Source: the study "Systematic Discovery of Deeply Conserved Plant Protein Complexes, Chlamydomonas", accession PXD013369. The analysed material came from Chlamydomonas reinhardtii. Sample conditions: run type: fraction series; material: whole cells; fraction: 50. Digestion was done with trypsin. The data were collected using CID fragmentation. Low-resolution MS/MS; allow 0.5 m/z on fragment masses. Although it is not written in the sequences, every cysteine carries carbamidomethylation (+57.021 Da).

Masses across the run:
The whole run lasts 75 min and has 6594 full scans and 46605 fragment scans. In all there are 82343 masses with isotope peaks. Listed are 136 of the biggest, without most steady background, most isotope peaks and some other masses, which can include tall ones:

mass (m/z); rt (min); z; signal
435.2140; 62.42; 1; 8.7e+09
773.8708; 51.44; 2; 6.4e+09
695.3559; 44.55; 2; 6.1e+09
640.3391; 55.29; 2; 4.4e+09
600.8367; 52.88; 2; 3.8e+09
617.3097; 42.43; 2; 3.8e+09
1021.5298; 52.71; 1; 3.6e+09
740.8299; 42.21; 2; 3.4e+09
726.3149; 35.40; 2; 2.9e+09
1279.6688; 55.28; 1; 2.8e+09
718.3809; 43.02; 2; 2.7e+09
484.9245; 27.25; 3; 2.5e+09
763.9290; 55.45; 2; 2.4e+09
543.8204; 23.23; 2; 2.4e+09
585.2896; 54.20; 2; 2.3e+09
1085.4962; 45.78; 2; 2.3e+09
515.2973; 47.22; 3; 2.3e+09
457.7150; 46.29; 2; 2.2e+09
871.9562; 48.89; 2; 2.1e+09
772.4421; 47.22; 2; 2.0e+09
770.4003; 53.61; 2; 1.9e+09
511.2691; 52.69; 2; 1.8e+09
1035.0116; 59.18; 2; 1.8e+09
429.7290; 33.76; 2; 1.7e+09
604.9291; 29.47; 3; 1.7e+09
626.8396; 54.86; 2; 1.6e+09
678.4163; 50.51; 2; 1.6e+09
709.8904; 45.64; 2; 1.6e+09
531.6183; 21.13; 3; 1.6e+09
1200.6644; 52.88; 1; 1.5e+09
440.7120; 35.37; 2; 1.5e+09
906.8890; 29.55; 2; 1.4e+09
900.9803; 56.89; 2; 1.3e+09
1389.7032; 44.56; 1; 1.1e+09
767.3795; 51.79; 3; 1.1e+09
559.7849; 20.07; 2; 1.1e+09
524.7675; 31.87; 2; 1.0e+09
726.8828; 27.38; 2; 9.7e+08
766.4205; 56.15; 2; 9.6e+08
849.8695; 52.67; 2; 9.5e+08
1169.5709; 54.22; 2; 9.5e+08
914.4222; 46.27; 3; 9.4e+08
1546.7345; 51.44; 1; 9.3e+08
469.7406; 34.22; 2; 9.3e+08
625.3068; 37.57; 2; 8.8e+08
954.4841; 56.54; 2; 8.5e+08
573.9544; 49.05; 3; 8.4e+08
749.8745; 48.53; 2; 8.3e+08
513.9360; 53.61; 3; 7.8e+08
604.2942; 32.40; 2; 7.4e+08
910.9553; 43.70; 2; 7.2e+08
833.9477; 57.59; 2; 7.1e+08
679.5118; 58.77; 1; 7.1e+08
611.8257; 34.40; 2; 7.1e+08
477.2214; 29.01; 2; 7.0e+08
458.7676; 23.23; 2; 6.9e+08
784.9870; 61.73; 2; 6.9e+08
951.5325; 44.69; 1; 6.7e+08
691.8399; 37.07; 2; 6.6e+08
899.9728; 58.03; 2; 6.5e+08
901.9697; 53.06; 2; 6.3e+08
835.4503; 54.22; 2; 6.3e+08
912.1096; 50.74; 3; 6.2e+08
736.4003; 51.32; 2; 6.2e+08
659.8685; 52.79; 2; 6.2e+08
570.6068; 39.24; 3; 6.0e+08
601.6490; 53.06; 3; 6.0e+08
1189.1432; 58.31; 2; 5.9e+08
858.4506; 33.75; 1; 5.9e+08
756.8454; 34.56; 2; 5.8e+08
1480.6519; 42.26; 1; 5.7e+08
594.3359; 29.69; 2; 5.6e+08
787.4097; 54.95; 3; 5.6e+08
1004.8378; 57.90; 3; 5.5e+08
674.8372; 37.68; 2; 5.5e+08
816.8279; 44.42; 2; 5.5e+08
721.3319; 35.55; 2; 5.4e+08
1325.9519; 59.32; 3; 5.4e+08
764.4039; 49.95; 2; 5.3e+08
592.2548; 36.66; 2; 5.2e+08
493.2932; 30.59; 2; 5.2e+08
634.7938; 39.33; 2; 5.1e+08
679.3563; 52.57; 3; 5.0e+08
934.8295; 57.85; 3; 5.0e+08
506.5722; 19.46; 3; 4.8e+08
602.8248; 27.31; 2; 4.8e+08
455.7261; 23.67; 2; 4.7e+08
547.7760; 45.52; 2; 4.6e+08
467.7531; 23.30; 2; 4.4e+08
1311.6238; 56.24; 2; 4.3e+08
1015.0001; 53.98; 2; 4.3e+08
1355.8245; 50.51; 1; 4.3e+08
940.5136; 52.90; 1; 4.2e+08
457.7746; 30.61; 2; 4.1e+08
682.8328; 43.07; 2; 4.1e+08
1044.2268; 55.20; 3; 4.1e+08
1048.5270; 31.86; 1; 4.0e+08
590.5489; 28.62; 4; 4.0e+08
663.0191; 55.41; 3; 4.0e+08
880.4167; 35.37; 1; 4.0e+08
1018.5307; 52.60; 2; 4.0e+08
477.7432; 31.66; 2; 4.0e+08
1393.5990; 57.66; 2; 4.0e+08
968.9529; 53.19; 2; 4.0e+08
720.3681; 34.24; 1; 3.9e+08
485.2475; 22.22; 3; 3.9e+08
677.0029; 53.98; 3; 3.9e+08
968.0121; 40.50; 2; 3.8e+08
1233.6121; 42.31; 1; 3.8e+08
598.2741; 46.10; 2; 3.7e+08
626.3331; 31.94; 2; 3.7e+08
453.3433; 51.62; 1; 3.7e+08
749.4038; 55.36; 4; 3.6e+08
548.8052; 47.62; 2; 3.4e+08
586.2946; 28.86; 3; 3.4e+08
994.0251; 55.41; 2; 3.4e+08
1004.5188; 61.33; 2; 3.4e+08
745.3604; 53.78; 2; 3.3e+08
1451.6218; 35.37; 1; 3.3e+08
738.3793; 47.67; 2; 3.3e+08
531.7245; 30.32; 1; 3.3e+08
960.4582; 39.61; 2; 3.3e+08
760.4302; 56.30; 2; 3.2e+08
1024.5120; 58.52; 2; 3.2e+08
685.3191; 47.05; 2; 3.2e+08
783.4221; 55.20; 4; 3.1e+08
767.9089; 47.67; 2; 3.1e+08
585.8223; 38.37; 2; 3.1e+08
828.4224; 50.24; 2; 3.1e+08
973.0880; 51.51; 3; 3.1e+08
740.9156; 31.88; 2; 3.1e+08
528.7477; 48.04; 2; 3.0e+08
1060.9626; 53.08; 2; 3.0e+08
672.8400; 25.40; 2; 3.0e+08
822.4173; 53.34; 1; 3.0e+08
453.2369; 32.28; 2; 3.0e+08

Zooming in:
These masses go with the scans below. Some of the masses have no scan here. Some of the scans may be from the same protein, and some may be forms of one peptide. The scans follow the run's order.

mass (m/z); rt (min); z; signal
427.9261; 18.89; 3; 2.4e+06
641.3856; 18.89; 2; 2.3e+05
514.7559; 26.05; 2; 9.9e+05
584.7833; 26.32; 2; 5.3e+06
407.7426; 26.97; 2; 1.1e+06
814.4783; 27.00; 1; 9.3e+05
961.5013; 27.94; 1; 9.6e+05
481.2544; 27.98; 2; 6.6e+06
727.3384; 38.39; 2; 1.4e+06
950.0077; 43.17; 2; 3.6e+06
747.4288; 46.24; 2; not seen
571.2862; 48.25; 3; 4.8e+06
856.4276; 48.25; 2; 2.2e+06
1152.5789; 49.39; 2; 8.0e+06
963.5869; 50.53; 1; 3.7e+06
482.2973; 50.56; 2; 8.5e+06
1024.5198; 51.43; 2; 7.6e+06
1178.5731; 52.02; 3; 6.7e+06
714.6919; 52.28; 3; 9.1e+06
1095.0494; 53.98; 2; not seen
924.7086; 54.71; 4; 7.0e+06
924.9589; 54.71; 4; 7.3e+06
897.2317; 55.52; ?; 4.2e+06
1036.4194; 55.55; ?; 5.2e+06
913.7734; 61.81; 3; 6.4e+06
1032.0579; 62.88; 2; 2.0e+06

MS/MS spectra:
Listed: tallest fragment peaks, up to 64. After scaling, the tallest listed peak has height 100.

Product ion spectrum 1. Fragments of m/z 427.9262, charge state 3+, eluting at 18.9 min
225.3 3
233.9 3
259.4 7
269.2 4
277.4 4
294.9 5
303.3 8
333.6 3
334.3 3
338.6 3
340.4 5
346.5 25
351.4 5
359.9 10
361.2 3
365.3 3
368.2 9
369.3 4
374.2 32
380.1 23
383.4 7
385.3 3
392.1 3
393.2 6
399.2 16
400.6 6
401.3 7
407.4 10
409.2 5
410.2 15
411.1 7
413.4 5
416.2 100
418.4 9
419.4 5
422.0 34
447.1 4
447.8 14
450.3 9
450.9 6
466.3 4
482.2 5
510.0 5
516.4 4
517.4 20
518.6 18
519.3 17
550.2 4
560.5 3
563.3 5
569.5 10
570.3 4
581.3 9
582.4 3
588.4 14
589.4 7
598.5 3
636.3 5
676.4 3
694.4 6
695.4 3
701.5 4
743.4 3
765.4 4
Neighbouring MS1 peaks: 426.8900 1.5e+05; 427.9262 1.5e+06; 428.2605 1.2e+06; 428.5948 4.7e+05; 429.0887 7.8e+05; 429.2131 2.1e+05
Fragment ions:
mz,ion
303.3,y2
346.5,y9(3+)
374.2,b8-H2O(2+) or y10-H2O(3+)
380.1,y10(3+)
399.2,y11(3+) or y3-NH3
416.2,y3
422.0,precursor-H2O(3+)
450.3,y8(2+)
482.2,b5
517.4,y4
569.5,y10(2+)
581.3,b6
582.4,b6+i
588.4,y5
589.4,y5+i
694.4,b7
695.4,b7+i
701.5,y6
765.4,b8
Peptide candidates: {"SGTHVVLATLKR": "99%"}
Source protein: Proteasome endopeptidase complex (CHLRE_06g304300v5, A0A2K3DR83)

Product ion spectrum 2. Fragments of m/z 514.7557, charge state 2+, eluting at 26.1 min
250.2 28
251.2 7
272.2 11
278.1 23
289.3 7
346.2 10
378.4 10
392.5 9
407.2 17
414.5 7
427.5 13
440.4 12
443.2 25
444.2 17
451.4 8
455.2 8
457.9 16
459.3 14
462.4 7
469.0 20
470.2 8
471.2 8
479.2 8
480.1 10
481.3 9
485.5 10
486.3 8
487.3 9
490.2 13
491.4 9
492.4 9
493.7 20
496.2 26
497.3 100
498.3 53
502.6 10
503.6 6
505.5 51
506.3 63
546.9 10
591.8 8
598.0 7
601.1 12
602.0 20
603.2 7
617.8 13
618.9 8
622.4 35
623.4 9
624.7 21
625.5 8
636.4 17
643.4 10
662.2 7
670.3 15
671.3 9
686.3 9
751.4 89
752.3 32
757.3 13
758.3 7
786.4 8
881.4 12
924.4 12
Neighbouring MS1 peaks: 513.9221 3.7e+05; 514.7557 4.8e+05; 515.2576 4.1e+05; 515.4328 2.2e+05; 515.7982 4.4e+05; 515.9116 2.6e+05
Fragment ions:
mz,ion
250.2,a2
278.1,b2
346.2,y3
407.2,b3
457.9,y7(2+)
459.3,y4
505.5,precursor-H2O(2+)
622.4,y5
623.4,y5+i
751.4,y6
752.3,y6+i
Peptide candidates: {"NYEYLQAK": "99%"}
Source protein: Proteasome subunit beta (CHLRE_10g424400v5, A8ICB3)

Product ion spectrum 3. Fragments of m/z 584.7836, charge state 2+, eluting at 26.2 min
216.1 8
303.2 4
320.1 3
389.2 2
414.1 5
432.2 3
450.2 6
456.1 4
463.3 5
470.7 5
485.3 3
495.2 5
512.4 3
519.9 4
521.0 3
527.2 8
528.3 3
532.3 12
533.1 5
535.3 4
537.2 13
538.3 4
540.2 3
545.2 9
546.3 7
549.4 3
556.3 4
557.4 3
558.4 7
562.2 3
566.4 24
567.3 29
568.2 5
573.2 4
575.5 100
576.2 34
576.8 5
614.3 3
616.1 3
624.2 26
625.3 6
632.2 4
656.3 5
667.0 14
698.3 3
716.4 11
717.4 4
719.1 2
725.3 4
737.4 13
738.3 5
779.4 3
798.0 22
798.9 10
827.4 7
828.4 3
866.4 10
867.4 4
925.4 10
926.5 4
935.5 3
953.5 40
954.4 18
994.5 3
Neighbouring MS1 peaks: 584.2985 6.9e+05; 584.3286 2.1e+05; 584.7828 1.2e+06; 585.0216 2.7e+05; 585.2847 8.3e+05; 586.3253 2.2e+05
Fragment ions:
mz,ion
216.1,b2
414.1,b4-H2O
432.2,b4
450.2,y3
527.2,b5-H2O
532.3,y9-H2O(2+)
537.2,y4
538.3,y4+i
545.2,b5
575.5,precursor-H2O(2+)
614.3,b6-H2O
624.2,y5
625.3,y5+i
632.2,b6
737.4,y6
738.3,y6+i
866.4,y7 or b8
935.5,y8-H2O
953.5,y8
954.4,y8+i
994.5,b9
Peptide candidates: {"SQSELSSFQR": "99%"}
Source protein: Proteasome endopeptidase complex (CHLRE_06g304300v5, A0A2K3DR83)

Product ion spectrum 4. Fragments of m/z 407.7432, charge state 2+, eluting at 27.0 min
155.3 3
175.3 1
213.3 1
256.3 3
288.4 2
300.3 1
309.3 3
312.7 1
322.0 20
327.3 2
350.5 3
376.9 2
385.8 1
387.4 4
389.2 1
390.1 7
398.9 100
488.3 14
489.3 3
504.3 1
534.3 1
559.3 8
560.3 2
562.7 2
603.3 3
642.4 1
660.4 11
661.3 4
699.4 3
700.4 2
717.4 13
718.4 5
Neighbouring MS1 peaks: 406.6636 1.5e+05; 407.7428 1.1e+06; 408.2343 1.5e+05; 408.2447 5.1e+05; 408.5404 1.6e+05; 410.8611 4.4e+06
Fragment ions:
mz,ion
155.3,b2
175.3,y1
256.3,b3
309.3,b4-H2O
322.0,y6-H2O(2+)
327.3,b4
387.4,y3
398.9,precursor-H2O(2+)
488.3,y4
489.3,y4+i
559.3,y5
560.3,y5+i
660.4,y6
661.3,y6+i
717.4,y7
718.4,y7+i
Peptide candidates: {"PGTATVLR": "99%"}
Source protein: Proteasome subunit beta (CHLRE_10g424400v5, A8ICB3)

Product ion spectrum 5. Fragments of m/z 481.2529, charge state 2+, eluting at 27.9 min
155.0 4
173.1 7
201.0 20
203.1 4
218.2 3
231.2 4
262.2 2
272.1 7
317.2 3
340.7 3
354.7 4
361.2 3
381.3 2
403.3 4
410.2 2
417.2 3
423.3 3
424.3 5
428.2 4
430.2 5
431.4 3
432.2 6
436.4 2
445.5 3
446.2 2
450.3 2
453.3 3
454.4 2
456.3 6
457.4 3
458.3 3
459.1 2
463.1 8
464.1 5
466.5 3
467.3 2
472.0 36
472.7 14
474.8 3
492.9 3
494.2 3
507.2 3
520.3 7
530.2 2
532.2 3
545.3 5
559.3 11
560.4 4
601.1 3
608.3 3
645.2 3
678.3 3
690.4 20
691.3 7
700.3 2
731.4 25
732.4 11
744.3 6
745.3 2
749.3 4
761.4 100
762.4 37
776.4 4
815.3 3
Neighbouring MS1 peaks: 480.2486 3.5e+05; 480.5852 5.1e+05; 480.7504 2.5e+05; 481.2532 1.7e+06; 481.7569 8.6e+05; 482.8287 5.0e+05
Fragment ions:
mz,ion
173.1,a2
201.0,b2
218.2,y2
272.1,b3
317.2,y3
430.2,y4
472.0,precursor-H2O(2+)
532.2,b5
559.3,y5
560.4,y5+i
645.2,b6
690.4,y6
691.3,y6+i
761.4,y7
762.4,y7+i
815.3,b8
Peptide candidates: {"AEAMELVAK": "99%"}
Source protein: Proteasome subunit beta (CHLRE_10g424400v5, A8ICB3)

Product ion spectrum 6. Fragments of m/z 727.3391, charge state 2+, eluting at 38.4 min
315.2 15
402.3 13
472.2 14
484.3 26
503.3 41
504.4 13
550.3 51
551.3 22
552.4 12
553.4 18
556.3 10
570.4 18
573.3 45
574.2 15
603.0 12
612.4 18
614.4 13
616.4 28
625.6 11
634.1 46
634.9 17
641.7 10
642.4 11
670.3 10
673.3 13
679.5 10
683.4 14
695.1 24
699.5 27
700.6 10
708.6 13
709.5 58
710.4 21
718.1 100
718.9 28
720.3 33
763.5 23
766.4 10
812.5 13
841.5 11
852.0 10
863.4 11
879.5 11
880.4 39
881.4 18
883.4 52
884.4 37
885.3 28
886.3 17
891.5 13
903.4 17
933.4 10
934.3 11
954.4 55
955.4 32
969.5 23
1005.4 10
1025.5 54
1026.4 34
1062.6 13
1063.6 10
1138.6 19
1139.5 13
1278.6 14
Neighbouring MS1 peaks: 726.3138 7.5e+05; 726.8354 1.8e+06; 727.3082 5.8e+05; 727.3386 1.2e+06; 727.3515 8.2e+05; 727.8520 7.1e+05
Fragment ions:
mz,ion
315.2,b3
472.2,y3
553.4,b6-NH3
570.4,b6
573.3,y4
574.2,y4+i
634.1,y10(2+)
718.1,precursor-H2O(2+)
720.3,y5
863.4,b8-NH3
880.4,b8
881.4,b8+i
883.4,y6
884.4,y6+i
954.4,y7
955.4,y7+i
1025.5,y8
1026.4,y8+i
1138.6,y9
1139.5,y9+i
1278.6,b11
Peptide candidates: {"NAELAAYFTHCR at M+1": "99%"}
Source protein: Coatomer subunit alpha (CHLRE_13g565850v5, A0A2K3CZA0)

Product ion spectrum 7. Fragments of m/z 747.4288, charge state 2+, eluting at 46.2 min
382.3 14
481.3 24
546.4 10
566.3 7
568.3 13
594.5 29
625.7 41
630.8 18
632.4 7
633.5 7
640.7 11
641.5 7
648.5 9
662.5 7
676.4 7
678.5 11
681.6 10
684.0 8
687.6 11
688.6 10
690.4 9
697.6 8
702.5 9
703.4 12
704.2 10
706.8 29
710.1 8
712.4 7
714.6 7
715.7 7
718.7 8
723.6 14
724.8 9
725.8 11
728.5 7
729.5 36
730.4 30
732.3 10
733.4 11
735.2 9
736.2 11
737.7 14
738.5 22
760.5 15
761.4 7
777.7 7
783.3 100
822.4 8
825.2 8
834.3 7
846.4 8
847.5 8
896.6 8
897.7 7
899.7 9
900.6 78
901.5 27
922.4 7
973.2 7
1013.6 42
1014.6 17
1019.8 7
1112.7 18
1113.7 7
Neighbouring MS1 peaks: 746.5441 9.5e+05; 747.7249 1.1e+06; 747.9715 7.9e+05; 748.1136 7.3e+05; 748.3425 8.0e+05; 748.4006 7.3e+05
Fragment ions:
mz,ion
382.3,b3
481.3,b4
566.3,a5
594.5,b5
625.7,y11(2+)
690.4,y6
738.5,precursor-H2O(2+)
900.6,y8
901.5,y8+i
1013.6,y9
1014.6,y9+i
1112.7,y10
1113.7,y10+i
Peptide candidates: {"MIHVIPLTVVESR": "99%"}
Source protein: Coatomer subunit alpha (CHLRE_13g565850v5, A0A2K3CZA0)

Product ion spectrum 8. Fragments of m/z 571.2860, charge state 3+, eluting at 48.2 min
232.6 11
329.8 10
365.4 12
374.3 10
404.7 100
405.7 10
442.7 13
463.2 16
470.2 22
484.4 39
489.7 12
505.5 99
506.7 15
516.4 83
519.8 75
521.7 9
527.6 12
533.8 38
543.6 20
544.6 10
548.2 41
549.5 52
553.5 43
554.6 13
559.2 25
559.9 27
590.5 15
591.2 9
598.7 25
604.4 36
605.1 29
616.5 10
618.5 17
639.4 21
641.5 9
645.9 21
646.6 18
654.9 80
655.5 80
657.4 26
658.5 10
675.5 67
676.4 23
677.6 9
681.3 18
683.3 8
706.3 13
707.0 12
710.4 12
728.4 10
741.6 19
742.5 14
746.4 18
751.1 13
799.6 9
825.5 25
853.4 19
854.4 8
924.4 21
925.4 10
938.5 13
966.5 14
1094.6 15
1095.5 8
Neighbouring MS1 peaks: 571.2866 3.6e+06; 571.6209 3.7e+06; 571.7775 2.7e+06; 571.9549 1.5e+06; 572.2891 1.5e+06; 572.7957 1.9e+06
Fragment ions:
mz,ion
404.7,y4
405.7,y4+i
505.5,y5
506.7,y5+i
533.8,y16(3+)
548.2,b11(2+)
604.4,b12(2+)
616.5,y13(2+)
618.5,y6
654.9,b13(2+)
675.5,y7
676.4,y7+i
746.4,y8
853.4,b8
854.4,b8+i
966.5,b9
1094.6,b11
1095.5,b11+i
Peptide candidates: {"IDDHMGIAIAGLTGDGR": "99%"}
Source protein: Proteasome endopeptidase complex (CHLRE_06g304300v5, A0A2K3DR83)

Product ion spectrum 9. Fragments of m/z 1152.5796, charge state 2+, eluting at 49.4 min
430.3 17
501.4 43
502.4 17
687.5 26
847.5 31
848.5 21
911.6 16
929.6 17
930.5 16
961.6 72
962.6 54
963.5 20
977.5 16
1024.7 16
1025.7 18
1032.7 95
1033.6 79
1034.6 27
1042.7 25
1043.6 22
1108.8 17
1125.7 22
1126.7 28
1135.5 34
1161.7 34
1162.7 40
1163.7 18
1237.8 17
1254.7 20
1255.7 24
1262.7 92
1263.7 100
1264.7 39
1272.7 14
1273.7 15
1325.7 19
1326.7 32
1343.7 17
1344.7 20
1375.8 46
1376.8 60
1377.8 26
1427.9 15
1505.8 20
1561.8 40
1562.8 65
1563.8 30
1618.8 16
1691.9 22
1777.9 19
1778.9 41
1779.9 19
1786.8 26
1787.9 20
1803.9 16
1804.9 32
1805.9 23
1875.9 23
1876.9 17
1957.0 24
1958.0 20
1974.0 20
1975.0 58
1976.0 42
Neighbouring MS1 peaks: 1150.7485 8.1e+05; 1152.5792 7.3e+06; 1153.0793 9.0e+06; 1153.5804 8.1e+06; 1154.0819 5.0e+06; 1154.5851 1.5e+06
Fragment ions:
mz,ion
430.3,y4
501.4,y5
502.4,y5+i
687.5,y7
847.5,y8
848.5,y8+i
911.6,b10-H2O
929.6,b10
961.6,y9
962.6,y9+i
1024.7,b11-H2O
1032.7,y10
1033.6,y10+i
1042.7,b11
1125.7,b12-H2O
1161.7,y11
1254.7,b13-H2O
1262.7,y12
1272.7,b13
1325.7,b14-H2O
1343.7,b14
1375.8,y13
1561.8,y15
1777.9,y17
1786.8,b18-NH3
1787.9,b18-NH3+i
1803.9,b18
1957.0,b20-NH3
1958.0,b20-NH3+i
1974.0,b20
Peptide candidates: {"ALAASLSEGELTEANCSVAVVGR": "99%"}
Source protein: Proteasome endopeptidase complex (CHLRE_06g304300v5, A0A2K3DR83)

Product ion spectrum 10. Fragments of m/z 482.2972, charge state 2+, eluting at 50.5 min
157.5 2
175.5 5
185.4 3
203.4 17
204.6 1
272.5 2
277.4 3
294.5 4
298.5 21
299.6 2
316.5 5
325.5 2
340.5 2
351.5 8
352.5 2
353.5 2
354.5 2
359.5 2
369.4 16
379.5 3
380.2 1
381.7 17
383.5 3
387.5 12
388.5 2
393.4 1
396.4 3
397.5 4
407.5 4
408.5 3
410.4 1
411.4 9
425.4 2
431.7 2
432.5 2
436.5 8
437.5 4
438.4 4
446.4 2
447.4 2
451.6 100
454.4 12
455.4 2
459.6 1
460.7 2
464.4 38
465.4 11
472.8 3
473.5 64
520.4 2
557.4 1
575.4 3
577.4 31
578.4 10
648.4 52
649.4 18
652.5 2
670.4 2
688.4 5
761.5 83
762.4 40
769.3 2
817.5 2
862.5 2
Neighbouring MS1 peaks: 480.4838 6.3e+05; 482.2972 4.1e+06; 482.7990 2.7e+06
Fragment ions:
mz,ion
175.5,a2
185.4,b2-H2O
203.4,b2
277.4,y2-NH3
294.5,y2
298.5,b3-H2O
316.5,b3
369.4,b4-H2O
381.7,y7(2+)
387.5,b4
388.5,b4+i
407.5,y3
473.5,precursor-H2O(2+)
577.4,y5
578.4,y5+i
648.4,y6
649.4,y6+i
761.5,y7
762.4,y7+i
Peptide candidates: {"TTIAGLIFK": "99%"}
Source protein: Proteasome subunit beta (CHLRE_10g424400v5, A8ICB3)

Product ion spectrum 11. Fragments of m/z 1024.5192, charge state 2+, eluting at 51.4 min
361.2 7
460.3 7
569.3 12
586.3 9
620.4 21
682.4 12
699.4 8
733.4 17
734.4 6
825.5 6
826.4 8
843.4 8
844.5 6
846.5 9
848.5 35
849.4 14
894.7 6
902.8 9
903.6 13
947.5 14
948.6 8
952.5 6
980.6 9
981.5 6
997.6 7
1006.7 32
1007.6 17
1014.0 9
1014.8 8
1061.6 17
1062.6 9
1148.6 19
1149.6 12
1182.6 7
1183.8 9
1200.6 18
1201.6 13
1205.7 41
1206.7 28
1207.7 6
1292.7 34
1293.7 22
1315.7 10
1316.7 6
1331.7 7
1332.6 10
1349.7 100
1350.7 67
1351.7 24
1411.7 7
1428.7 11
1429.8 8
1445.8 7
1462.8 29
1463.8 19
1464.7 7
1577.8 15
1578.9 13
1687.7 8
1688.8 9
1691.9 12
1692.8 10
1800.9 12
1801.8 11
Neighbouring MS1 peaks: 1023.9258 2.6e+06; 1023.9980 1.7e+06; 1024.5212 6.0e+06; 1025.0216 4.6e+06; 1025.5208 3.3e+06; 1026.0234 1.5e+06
Fragment ions:
mz,ion
361.2,y3
460.3,y4
569.3,b6-NH3
586.3,b6
620.4,y5
682.4,b7-NH3
699.4,b7
733.4,y6
734.4,y6+i
825.5,b9-H2O
826.4,b9-NH3
843.4,b9
846.5,y16(2+)
848.5,y7
849.4,y7+i
947.5,y8
948.6,y8+i
952.5,y18(2+)
1061.6,y9
1062.6,y9+i
1148.6,y10
1149.6,y10+i
1182.6,b13-H2O
1200.6,b13
1201.6,b13+i
1205.7,y11
1206.7,y11+i
1292.7,y12
1293.7,y12+i
1315.7,b14
1316.7,b14+i
1331.7,y13-H2O
1332.6,y13-NH3
1349.7,y13
1350.7,y13+i
1411.7,b15-NH3
1428.7,b15
1429.8,b15+i
1445.8,y14-NH3
1462.8,y14
1463.8,y14+i
1577.8,y15
1578.9,y15+i
1687.7,b17
1688.8,b17+i
1691.9,y16
1692.8,y16+i
1800.9,b18
1801.8,b18+i
Peptide candidates: {"SGVLNDLGSGSNVDLCVITK": "99%"}
Source protein: Proteasome subunit beta (CHLRE_10g424400v5, A8ICB3)

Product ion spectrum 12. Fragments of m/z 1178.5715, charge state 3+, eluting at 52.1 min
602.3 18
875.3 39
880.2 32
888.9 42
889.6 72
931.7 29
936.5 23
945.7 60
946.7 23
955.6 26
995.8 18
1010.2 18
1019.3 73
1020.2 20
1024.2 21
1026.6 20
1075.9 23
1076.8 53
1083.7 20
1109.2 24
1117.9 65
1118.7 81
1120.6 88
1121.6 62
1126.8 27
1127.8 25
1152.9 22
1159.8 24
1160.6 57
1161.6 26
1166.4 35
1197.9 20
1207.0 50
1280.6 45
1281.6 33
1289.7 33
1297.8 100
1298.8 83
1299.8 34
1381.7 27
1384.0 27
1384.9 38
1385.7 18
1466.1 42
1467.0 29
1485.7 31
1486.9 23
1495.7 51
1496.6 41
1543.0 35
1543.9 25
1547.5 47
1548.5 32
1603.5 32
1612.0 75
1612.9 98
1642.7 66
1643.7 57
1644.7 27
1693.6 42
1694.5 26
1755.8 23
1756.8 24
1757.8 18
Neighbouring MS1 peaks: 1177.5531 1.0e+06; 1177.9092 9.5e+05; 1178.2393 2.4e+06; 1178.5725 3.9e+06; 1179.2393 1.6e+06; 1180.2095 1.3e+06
Fragment ions:
mz,ion
602.3,y4
888.9,b18(2+)
936.5,y7
945.7,b19(2+)
955.6,b9
995.8,y16(2+)
1010.2,b20-H2O(2+)
1019.3,b20(2+)
1024.2,y17(2+)
1026.6,b10
1083.7,b11
1109.2,y19-H2O(2+)
1117.9,y19(2+) or b22-H2O(2+)
1120.6,y9
1121.6,y9+i
1126.8,b22(2+)
1197.9,b23-H2O(2+)
1207.0,b23(2+)
1280.6,y10
1281.6,y10+i
1297.8,b13
1381.7,y11
1384.9,b14
1385.7,b14+i
1466.1,b28(2+)
1485.7,b15
1486.9,b15+i
1495.7,y12
1496.6,y12+i
1543.0,b16
1543.9,b16+i
1547.5,b29(2+)
1612.0,b30(2+)
1642.7,y13
1643.7,y13+i
1693.6,b31(2+)
1755.8,y14
1756.8,y14+i
Peptide candidates: {"RPYGVGLLVAGVDSTGPHLFNTCPSGNYYEYK at M+2": "65%", "RPYGVGLLVAGVDSTGPHLFN[Deamidated]TCPSGNYYEYK at M+1": "30%"}
Either deamidation, or the instrument picked a heavier isotope.
Source protein: Proteasome endopeptidase complex (CHLRE_06g304300v5, A0A2K3DR83)

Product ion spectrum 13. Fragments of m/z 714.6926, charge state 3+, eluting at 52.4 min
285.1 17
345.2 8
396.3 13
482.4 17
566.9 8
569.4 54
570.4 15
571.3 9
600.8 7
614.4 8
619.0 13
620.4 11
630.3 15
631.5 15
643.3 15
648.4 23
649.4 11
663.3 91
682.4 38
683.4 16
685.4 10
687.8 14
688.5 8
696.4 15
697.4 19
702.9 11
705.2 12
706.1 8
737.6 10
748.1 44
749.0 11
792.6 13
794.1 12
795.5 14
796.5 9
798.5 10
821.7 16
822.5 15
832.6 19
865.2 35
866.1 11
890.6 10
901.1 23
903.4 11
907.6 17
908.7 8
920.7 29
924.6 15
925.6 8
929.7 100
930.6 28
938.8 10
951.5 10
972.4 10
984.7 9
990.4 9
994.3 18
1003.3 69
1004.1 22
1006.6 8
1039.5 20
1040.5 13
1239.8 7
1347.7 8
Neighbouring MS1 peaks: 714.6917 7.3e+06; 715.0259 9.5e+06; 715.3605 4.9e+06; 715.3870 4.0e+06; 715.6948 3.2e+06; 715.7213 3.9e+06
Fragment ions:
mz,ion
285.1,b2
345.2,y3
396.3,b3-H2O
482.4,y4
569.4,y5
570.4,y5+i
600.8,b11-H2O(2+)
630.3,b5-H2O
648.4,b5
649.4,b5+i
682.4,y6
683.4,y6+i
748.1,y14(2+)
795.5,y7
796.5,y7+i
821.7,y15(2+)
865.2,y16(2+)
890.6,b16-H2O(2+)
903.4,b8
907.6,y8-NH3
908.7,y8-NH3+i
924.6,y8
925.6,y8+i
929.7,y17(2+)
972.4,b9-H2O
984.7,b18(2+)
990.4,b9
1003.3,y18(2+)
1039.5,y9
1040.5,y9+i
1239.8,y11
1347.7,b12
Peptide candidates: {"HFESFPSASLDELISHGLR": "99%"}
Source protein: Proteasome endopeptidase complex (CHLRE_06g304300v5, A0A2K3DR83)

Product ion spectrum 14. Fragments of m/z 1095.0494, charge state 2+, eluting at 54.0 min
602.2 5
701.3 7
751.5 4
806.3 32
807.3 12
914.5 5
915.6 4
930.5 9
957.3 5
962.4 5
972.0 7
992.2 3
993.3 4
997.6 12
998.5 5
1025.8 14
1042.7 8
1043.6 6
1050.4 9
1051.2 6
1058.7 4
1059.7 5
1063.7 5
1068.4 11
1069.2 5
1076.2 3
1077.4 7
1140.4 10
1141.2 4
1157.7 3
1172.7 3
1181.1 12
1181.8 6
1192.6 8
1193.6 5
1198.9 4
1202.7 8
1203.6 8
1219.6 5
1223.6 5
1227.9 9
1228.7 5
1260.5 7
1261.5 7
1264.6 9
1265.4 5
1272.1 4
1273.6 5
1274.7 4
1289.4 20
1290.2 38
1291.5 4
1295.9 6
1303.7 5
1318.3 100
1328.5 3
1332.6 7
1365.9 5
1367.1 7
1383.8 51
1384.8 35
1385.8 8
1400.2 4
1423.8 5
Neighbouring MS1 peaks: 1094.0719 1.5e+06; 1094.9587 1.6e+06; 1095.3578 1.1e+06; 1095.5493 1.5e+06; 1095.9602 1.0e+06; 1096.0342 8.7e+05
Fragment ions:
mz,ion
751.5,b7-H2O
806.3,y7
807.3,y7+i
962.4,y9
997.6,b9
998.5,b9+i
1042.7,b19(2+)
1192.6,y11
1193.6,y11+i
1227.9,b11
1228.7,b11+i
1273.6,y12-H2O
1274.7,y12-H2O+i
1365.9,b13-H2O
1383.8,b13
1384.8,b13+i
Peptide candidates: {"ILSLKDVEVTEGVPEEMDVS": "90%"}
Source protein: Proteasome subunit beta (CHLRE_10g424400v5, A8ICB3)

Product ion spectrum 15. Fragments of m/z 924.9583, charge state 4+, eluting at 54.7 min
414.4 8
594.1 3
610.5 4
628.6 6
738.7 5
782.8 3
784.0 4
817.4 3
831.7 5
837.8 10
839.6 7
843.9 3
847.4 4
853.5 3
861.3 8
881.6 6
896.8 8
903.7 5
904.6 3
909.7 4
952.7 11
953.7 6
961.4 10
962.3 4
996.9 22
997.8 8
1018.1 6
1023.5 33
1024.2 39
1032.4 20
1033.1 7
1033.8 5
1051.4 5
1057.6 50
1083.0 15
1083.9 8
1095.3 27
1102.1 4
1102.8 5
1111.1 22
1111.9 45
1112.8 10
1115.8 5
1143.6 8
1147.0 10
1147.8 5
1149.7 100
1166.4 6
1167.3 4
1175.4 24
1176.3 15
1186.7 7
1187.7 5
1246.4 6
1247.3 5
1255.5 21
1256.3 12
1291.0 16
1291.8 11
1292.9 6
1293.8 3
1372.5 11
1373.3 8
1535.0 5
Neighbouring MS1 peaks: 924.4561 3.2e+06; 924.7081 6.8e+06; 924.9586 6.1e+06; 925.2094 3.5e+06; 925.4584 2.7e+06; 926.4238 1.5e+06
Fragment ions:
mz,ion
414.4,b3
837.8,y24(3+)
839.6,b7
847.4,y15(2+)
952.7,b8 or y17-H2O(2+)
961.4,y17(2+)
996.9,y18(2+)
1023.5,y29(3+) or y19-H2O(2+)
1032.4,y19(2+)
1057.6,b20-H2O(2+) or y30(3+)
1083.0,y20(2+)
1111.9,y21(2+)
1115.8,b9
1147.0,y22(2+)
1149.7,y32(3+)
1175.4,y23(2+) or b22-H2O(2+)
1186.7,b10
1187.7,b10+i
1255.5,y24(2+)
1291.0,y25(2+)
1372.5,y26(2+)
Peptide candidates: {"IHYITPNIYACGAGTAADLEHVTDMVSGQ[Deamidated]LALHR at M+1": "80%", "IHYITPNIYACGAGTAADLEHVTDMVSGQLALHR at M+2": "10%"}
Either deamidation, or the instrument picked a heavier isotope.
Source protein: Proteasome subunit beta (CHLRE_10g424400v5, A8ICB3)

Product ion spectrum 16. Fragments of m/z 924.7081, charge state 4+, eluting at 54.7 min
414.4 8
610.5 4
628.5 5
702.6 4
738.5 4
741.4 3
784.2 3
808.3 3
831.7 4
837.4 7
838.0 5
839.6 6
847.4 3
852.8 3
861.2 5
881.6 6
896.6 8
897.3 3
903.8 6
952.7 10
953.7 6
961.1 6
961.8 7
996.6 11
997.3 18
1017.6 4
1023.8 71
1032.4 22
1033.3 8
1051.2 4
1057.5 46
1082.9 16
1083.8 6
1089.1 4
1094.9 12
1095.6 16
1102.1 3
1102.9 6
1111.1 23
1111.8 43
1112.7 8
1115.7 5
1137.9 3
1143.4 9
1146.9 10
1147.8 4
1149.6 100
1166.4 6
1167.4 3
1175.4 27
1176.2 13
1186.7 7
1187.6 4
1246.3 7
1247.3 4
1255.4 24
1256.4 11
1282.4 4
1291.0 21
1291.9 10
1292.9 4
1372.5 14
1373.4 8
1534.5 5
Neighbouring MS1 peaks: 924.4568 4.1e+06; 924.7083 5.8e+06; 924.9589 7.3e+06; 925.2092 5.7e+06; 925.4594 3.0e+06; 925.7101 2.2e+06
Fragment ions:
mz,ion
414.4,b3
628.5,b5
839.6,b7
881.6,y8
952.7,b8 or y17-NH3(2+)
961.1,y17(2+)
996.6,y18(2+)
1032.4,y19(2+)
1082.9,y20(2+)
1094.9,y31(3+)
1111.1,y21(2+)
1111.8,y10
1112.7,y10+i
1115.7,b9
1146.9,y22(2+)
1175.4,y23(2+)
1186.7,b10
1187.6,b10+i
1255.4,y24(2+)
1291.0,y25(2+)
1372.5,y26(2+)
Peptide candidates: {"IHYITPNIYACGAGTAADLEHVTDMVSGQLALHR at M+1": "75%", "IHYITPNIYACGAGTAADLEHVTDMVSGQ[Deamidated]LALHR": "20%"}
Either deamidation, or the instrument picked a heavier isotope.
Source protein: Proteasome subunit beta (CHLRE_10g424400v5, A8ICB3)

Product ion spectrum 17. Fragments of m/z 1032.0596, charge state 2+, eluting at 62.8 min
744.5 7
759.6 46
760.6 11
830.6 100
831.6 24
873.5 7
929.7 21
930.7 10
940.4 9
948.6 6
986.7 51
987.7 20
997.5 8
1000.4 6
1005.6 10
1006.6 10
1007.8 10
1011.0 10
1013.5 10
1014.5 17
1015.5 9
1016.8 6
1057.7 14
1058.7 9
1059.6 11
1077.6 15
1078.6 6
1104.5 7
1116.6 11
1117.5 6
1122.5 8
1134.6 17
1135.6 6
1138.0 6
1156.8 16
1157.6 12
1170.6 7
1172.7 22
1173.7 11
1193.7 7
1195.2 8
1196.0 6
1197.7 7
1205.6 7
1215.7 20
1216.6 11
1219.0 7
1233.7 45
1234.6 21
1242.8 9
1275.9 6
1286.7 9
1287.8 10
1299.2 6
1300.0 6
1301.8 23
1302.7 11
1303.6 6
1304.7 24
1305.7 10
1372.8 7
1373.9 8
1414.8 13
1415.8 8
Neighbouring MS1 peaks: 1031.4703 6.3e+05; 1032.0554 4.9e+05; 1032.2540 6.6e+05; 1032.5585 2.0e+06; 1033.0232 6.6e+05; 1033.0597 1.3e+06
Fragment ions:
mz,ion
744.5,b7-H2O
759.6,y7
760.6,y7+i
830.6,y8
831.6,y8+i
873.5,b8-H2O
929.7,y9
930.7,y9+i
986.7,y10
987.7,y10+i
1006.6,b9
1057.7,y11
1058.7,y11+i
1059.6,b10-H2O
1077.6,b10
1078.6,b10+i
1116.6,b11-H2O
1117.5,b11-H2O+i
1134.6,b11
1135.6,b11+i
1172.7,y12
1173.7,y12+i
1215.7,b12-H2O
1216.6,b12-H2O+i
1233.7,b12
1234.6,b12+i
1286.7,b13-H2O
1301.8,y13
1302.7,y13+i
1304.7,b13
1305.7,b13+i
1414.8,y14
1415.8,y14+i
Peptide candidates: {"ESAFTLLEDAGVAPFIAALK": "90%"}
Source protein: Proteasome endopeptidase complex (CHLRE_06g304300v5, A0A2K3DR83)

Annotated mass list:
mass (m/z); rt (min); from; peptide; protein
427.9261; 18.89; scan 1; SGTHVVLATLKR; Proteasome endopeptidase complex (A0A2K3DR83)
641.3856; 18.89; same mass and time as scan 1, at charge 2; SGTHVVLATLKR; Proteasome endopeptidase complex (A0A2K3DR83)
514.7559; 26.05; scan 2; NYEYLQAK; Proteasome subunit beta (A8ICB3)
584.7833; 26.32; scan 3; SQSELSSFQR; Proteasome endopeptidase complex (A0A2K3DR83)
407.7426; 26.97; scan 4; PGTATVLR; Proteasome subunit beta (A8ICB3)
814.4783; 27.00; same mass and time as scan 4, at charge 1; PGTATVLR; Proteasome subunit beta (A8ICB3)
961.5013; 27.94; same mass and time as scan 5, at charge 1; AEAMELVAK; Proteasome subunit beta (A8ICB3)
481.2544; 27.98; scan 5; AEAMELVAK; Proteasome subunit beta (A8ICB3)
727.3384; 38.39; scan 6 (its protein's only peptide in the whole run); NAELAAYFTHCR at M+1; Coatomer subunit alpha (A0A2K3CZA0) (rests on one peptide)
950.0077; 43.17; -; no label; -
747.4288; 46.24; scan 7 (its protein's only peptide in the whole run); MIHVIPLTVVESR; Coatomer subunit alpha (A0A2K3CZA0) (rests on one peptide)
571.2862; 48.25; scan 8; IDDHMGIAIAGLTGDGR; Proteasome endopeptidase complex (A0A2K3DR83)
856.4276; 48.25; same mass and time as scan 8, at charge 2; IDDHMGIAIAGLTGDGR; Proteasome endopeptidase complex (A0A2K3DR83)
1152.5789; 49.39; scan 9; ALAASLSEGELTEANCSVAVVGR; Proteasome endopeptidase complex (A0A2K3DR83)
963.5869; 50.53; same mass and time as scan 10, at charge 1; TTIAGLIFK; Proteasome subunit beta (A8ICB3)
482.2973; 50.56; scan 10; TTIAGLIFK; Proteasome subunit beta (A8ICB3)
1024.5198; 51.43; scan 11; SGVLNDLGSGSNVDLCVITK; Proteasome subunit beta (A8ICB3)
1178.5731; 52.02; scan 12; RPYGVGLLVAGVDSTGPHLFNTCPSGNYYEYK at M+2 (uncertain); Proteasome endopeptidase complex (A0A2K3DR83)
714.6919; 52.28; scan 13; HFESFPSASLDELISHGLR; Proteasome endopeptidase complex (A0A2K3DR83)
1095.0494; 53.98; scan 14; ILSLKDVEVTEGVPEEMDVS; Proteasome subunit beta (A8ICB3)
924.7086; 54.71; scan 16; IHYITPNIYACGAGTAADLEHVTDMVSGQLALHR at M+1 (uncertain); Proteasome subunit beta (A8ICB3)
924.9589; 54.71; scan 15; IHYITPNIYACGAGTAADLEHVTDMVSGQ[Deamidated]LALHR at M+1 (uncertain); Proteasome subunit beta (A8ICB3)
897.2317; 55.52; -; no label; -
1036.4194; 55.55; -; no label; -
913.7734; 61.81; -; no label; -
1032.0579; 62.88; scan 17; ESAFTLLEDAGVAPFIAALK; Proteasome endopeptidase complex (A0A2K3DR83)

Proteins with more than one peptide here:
- Scans 1, 3, 8, 9, 12, 13 and 17: 7 peptides of Proteasome endopeptidase complex (CHLRE_06g304300v5, A0A2K3DR83). These scans cover residues 15-36, 41-57, 101-132 and 150-211 of its 255 residues.
- Scans 2, 4, 5, 10, 11, 14, 15 and 16: 7 peptides of Proteasome subunit beta (CHLRE_10g424400v5, A8ICB3). These scans cover residues 35-43, 68-101, 183-191, 195-214, 222-229, 241-248 and 251-270 of its 270 residues.
- Scans 6 and 7: 2 peptides of Coatomer subunit alpha (CHLRE_13g565850v5, A0A2K3CZA0). These scans cover residues 1055-1067 and 1104-1115 of its 1245 residues.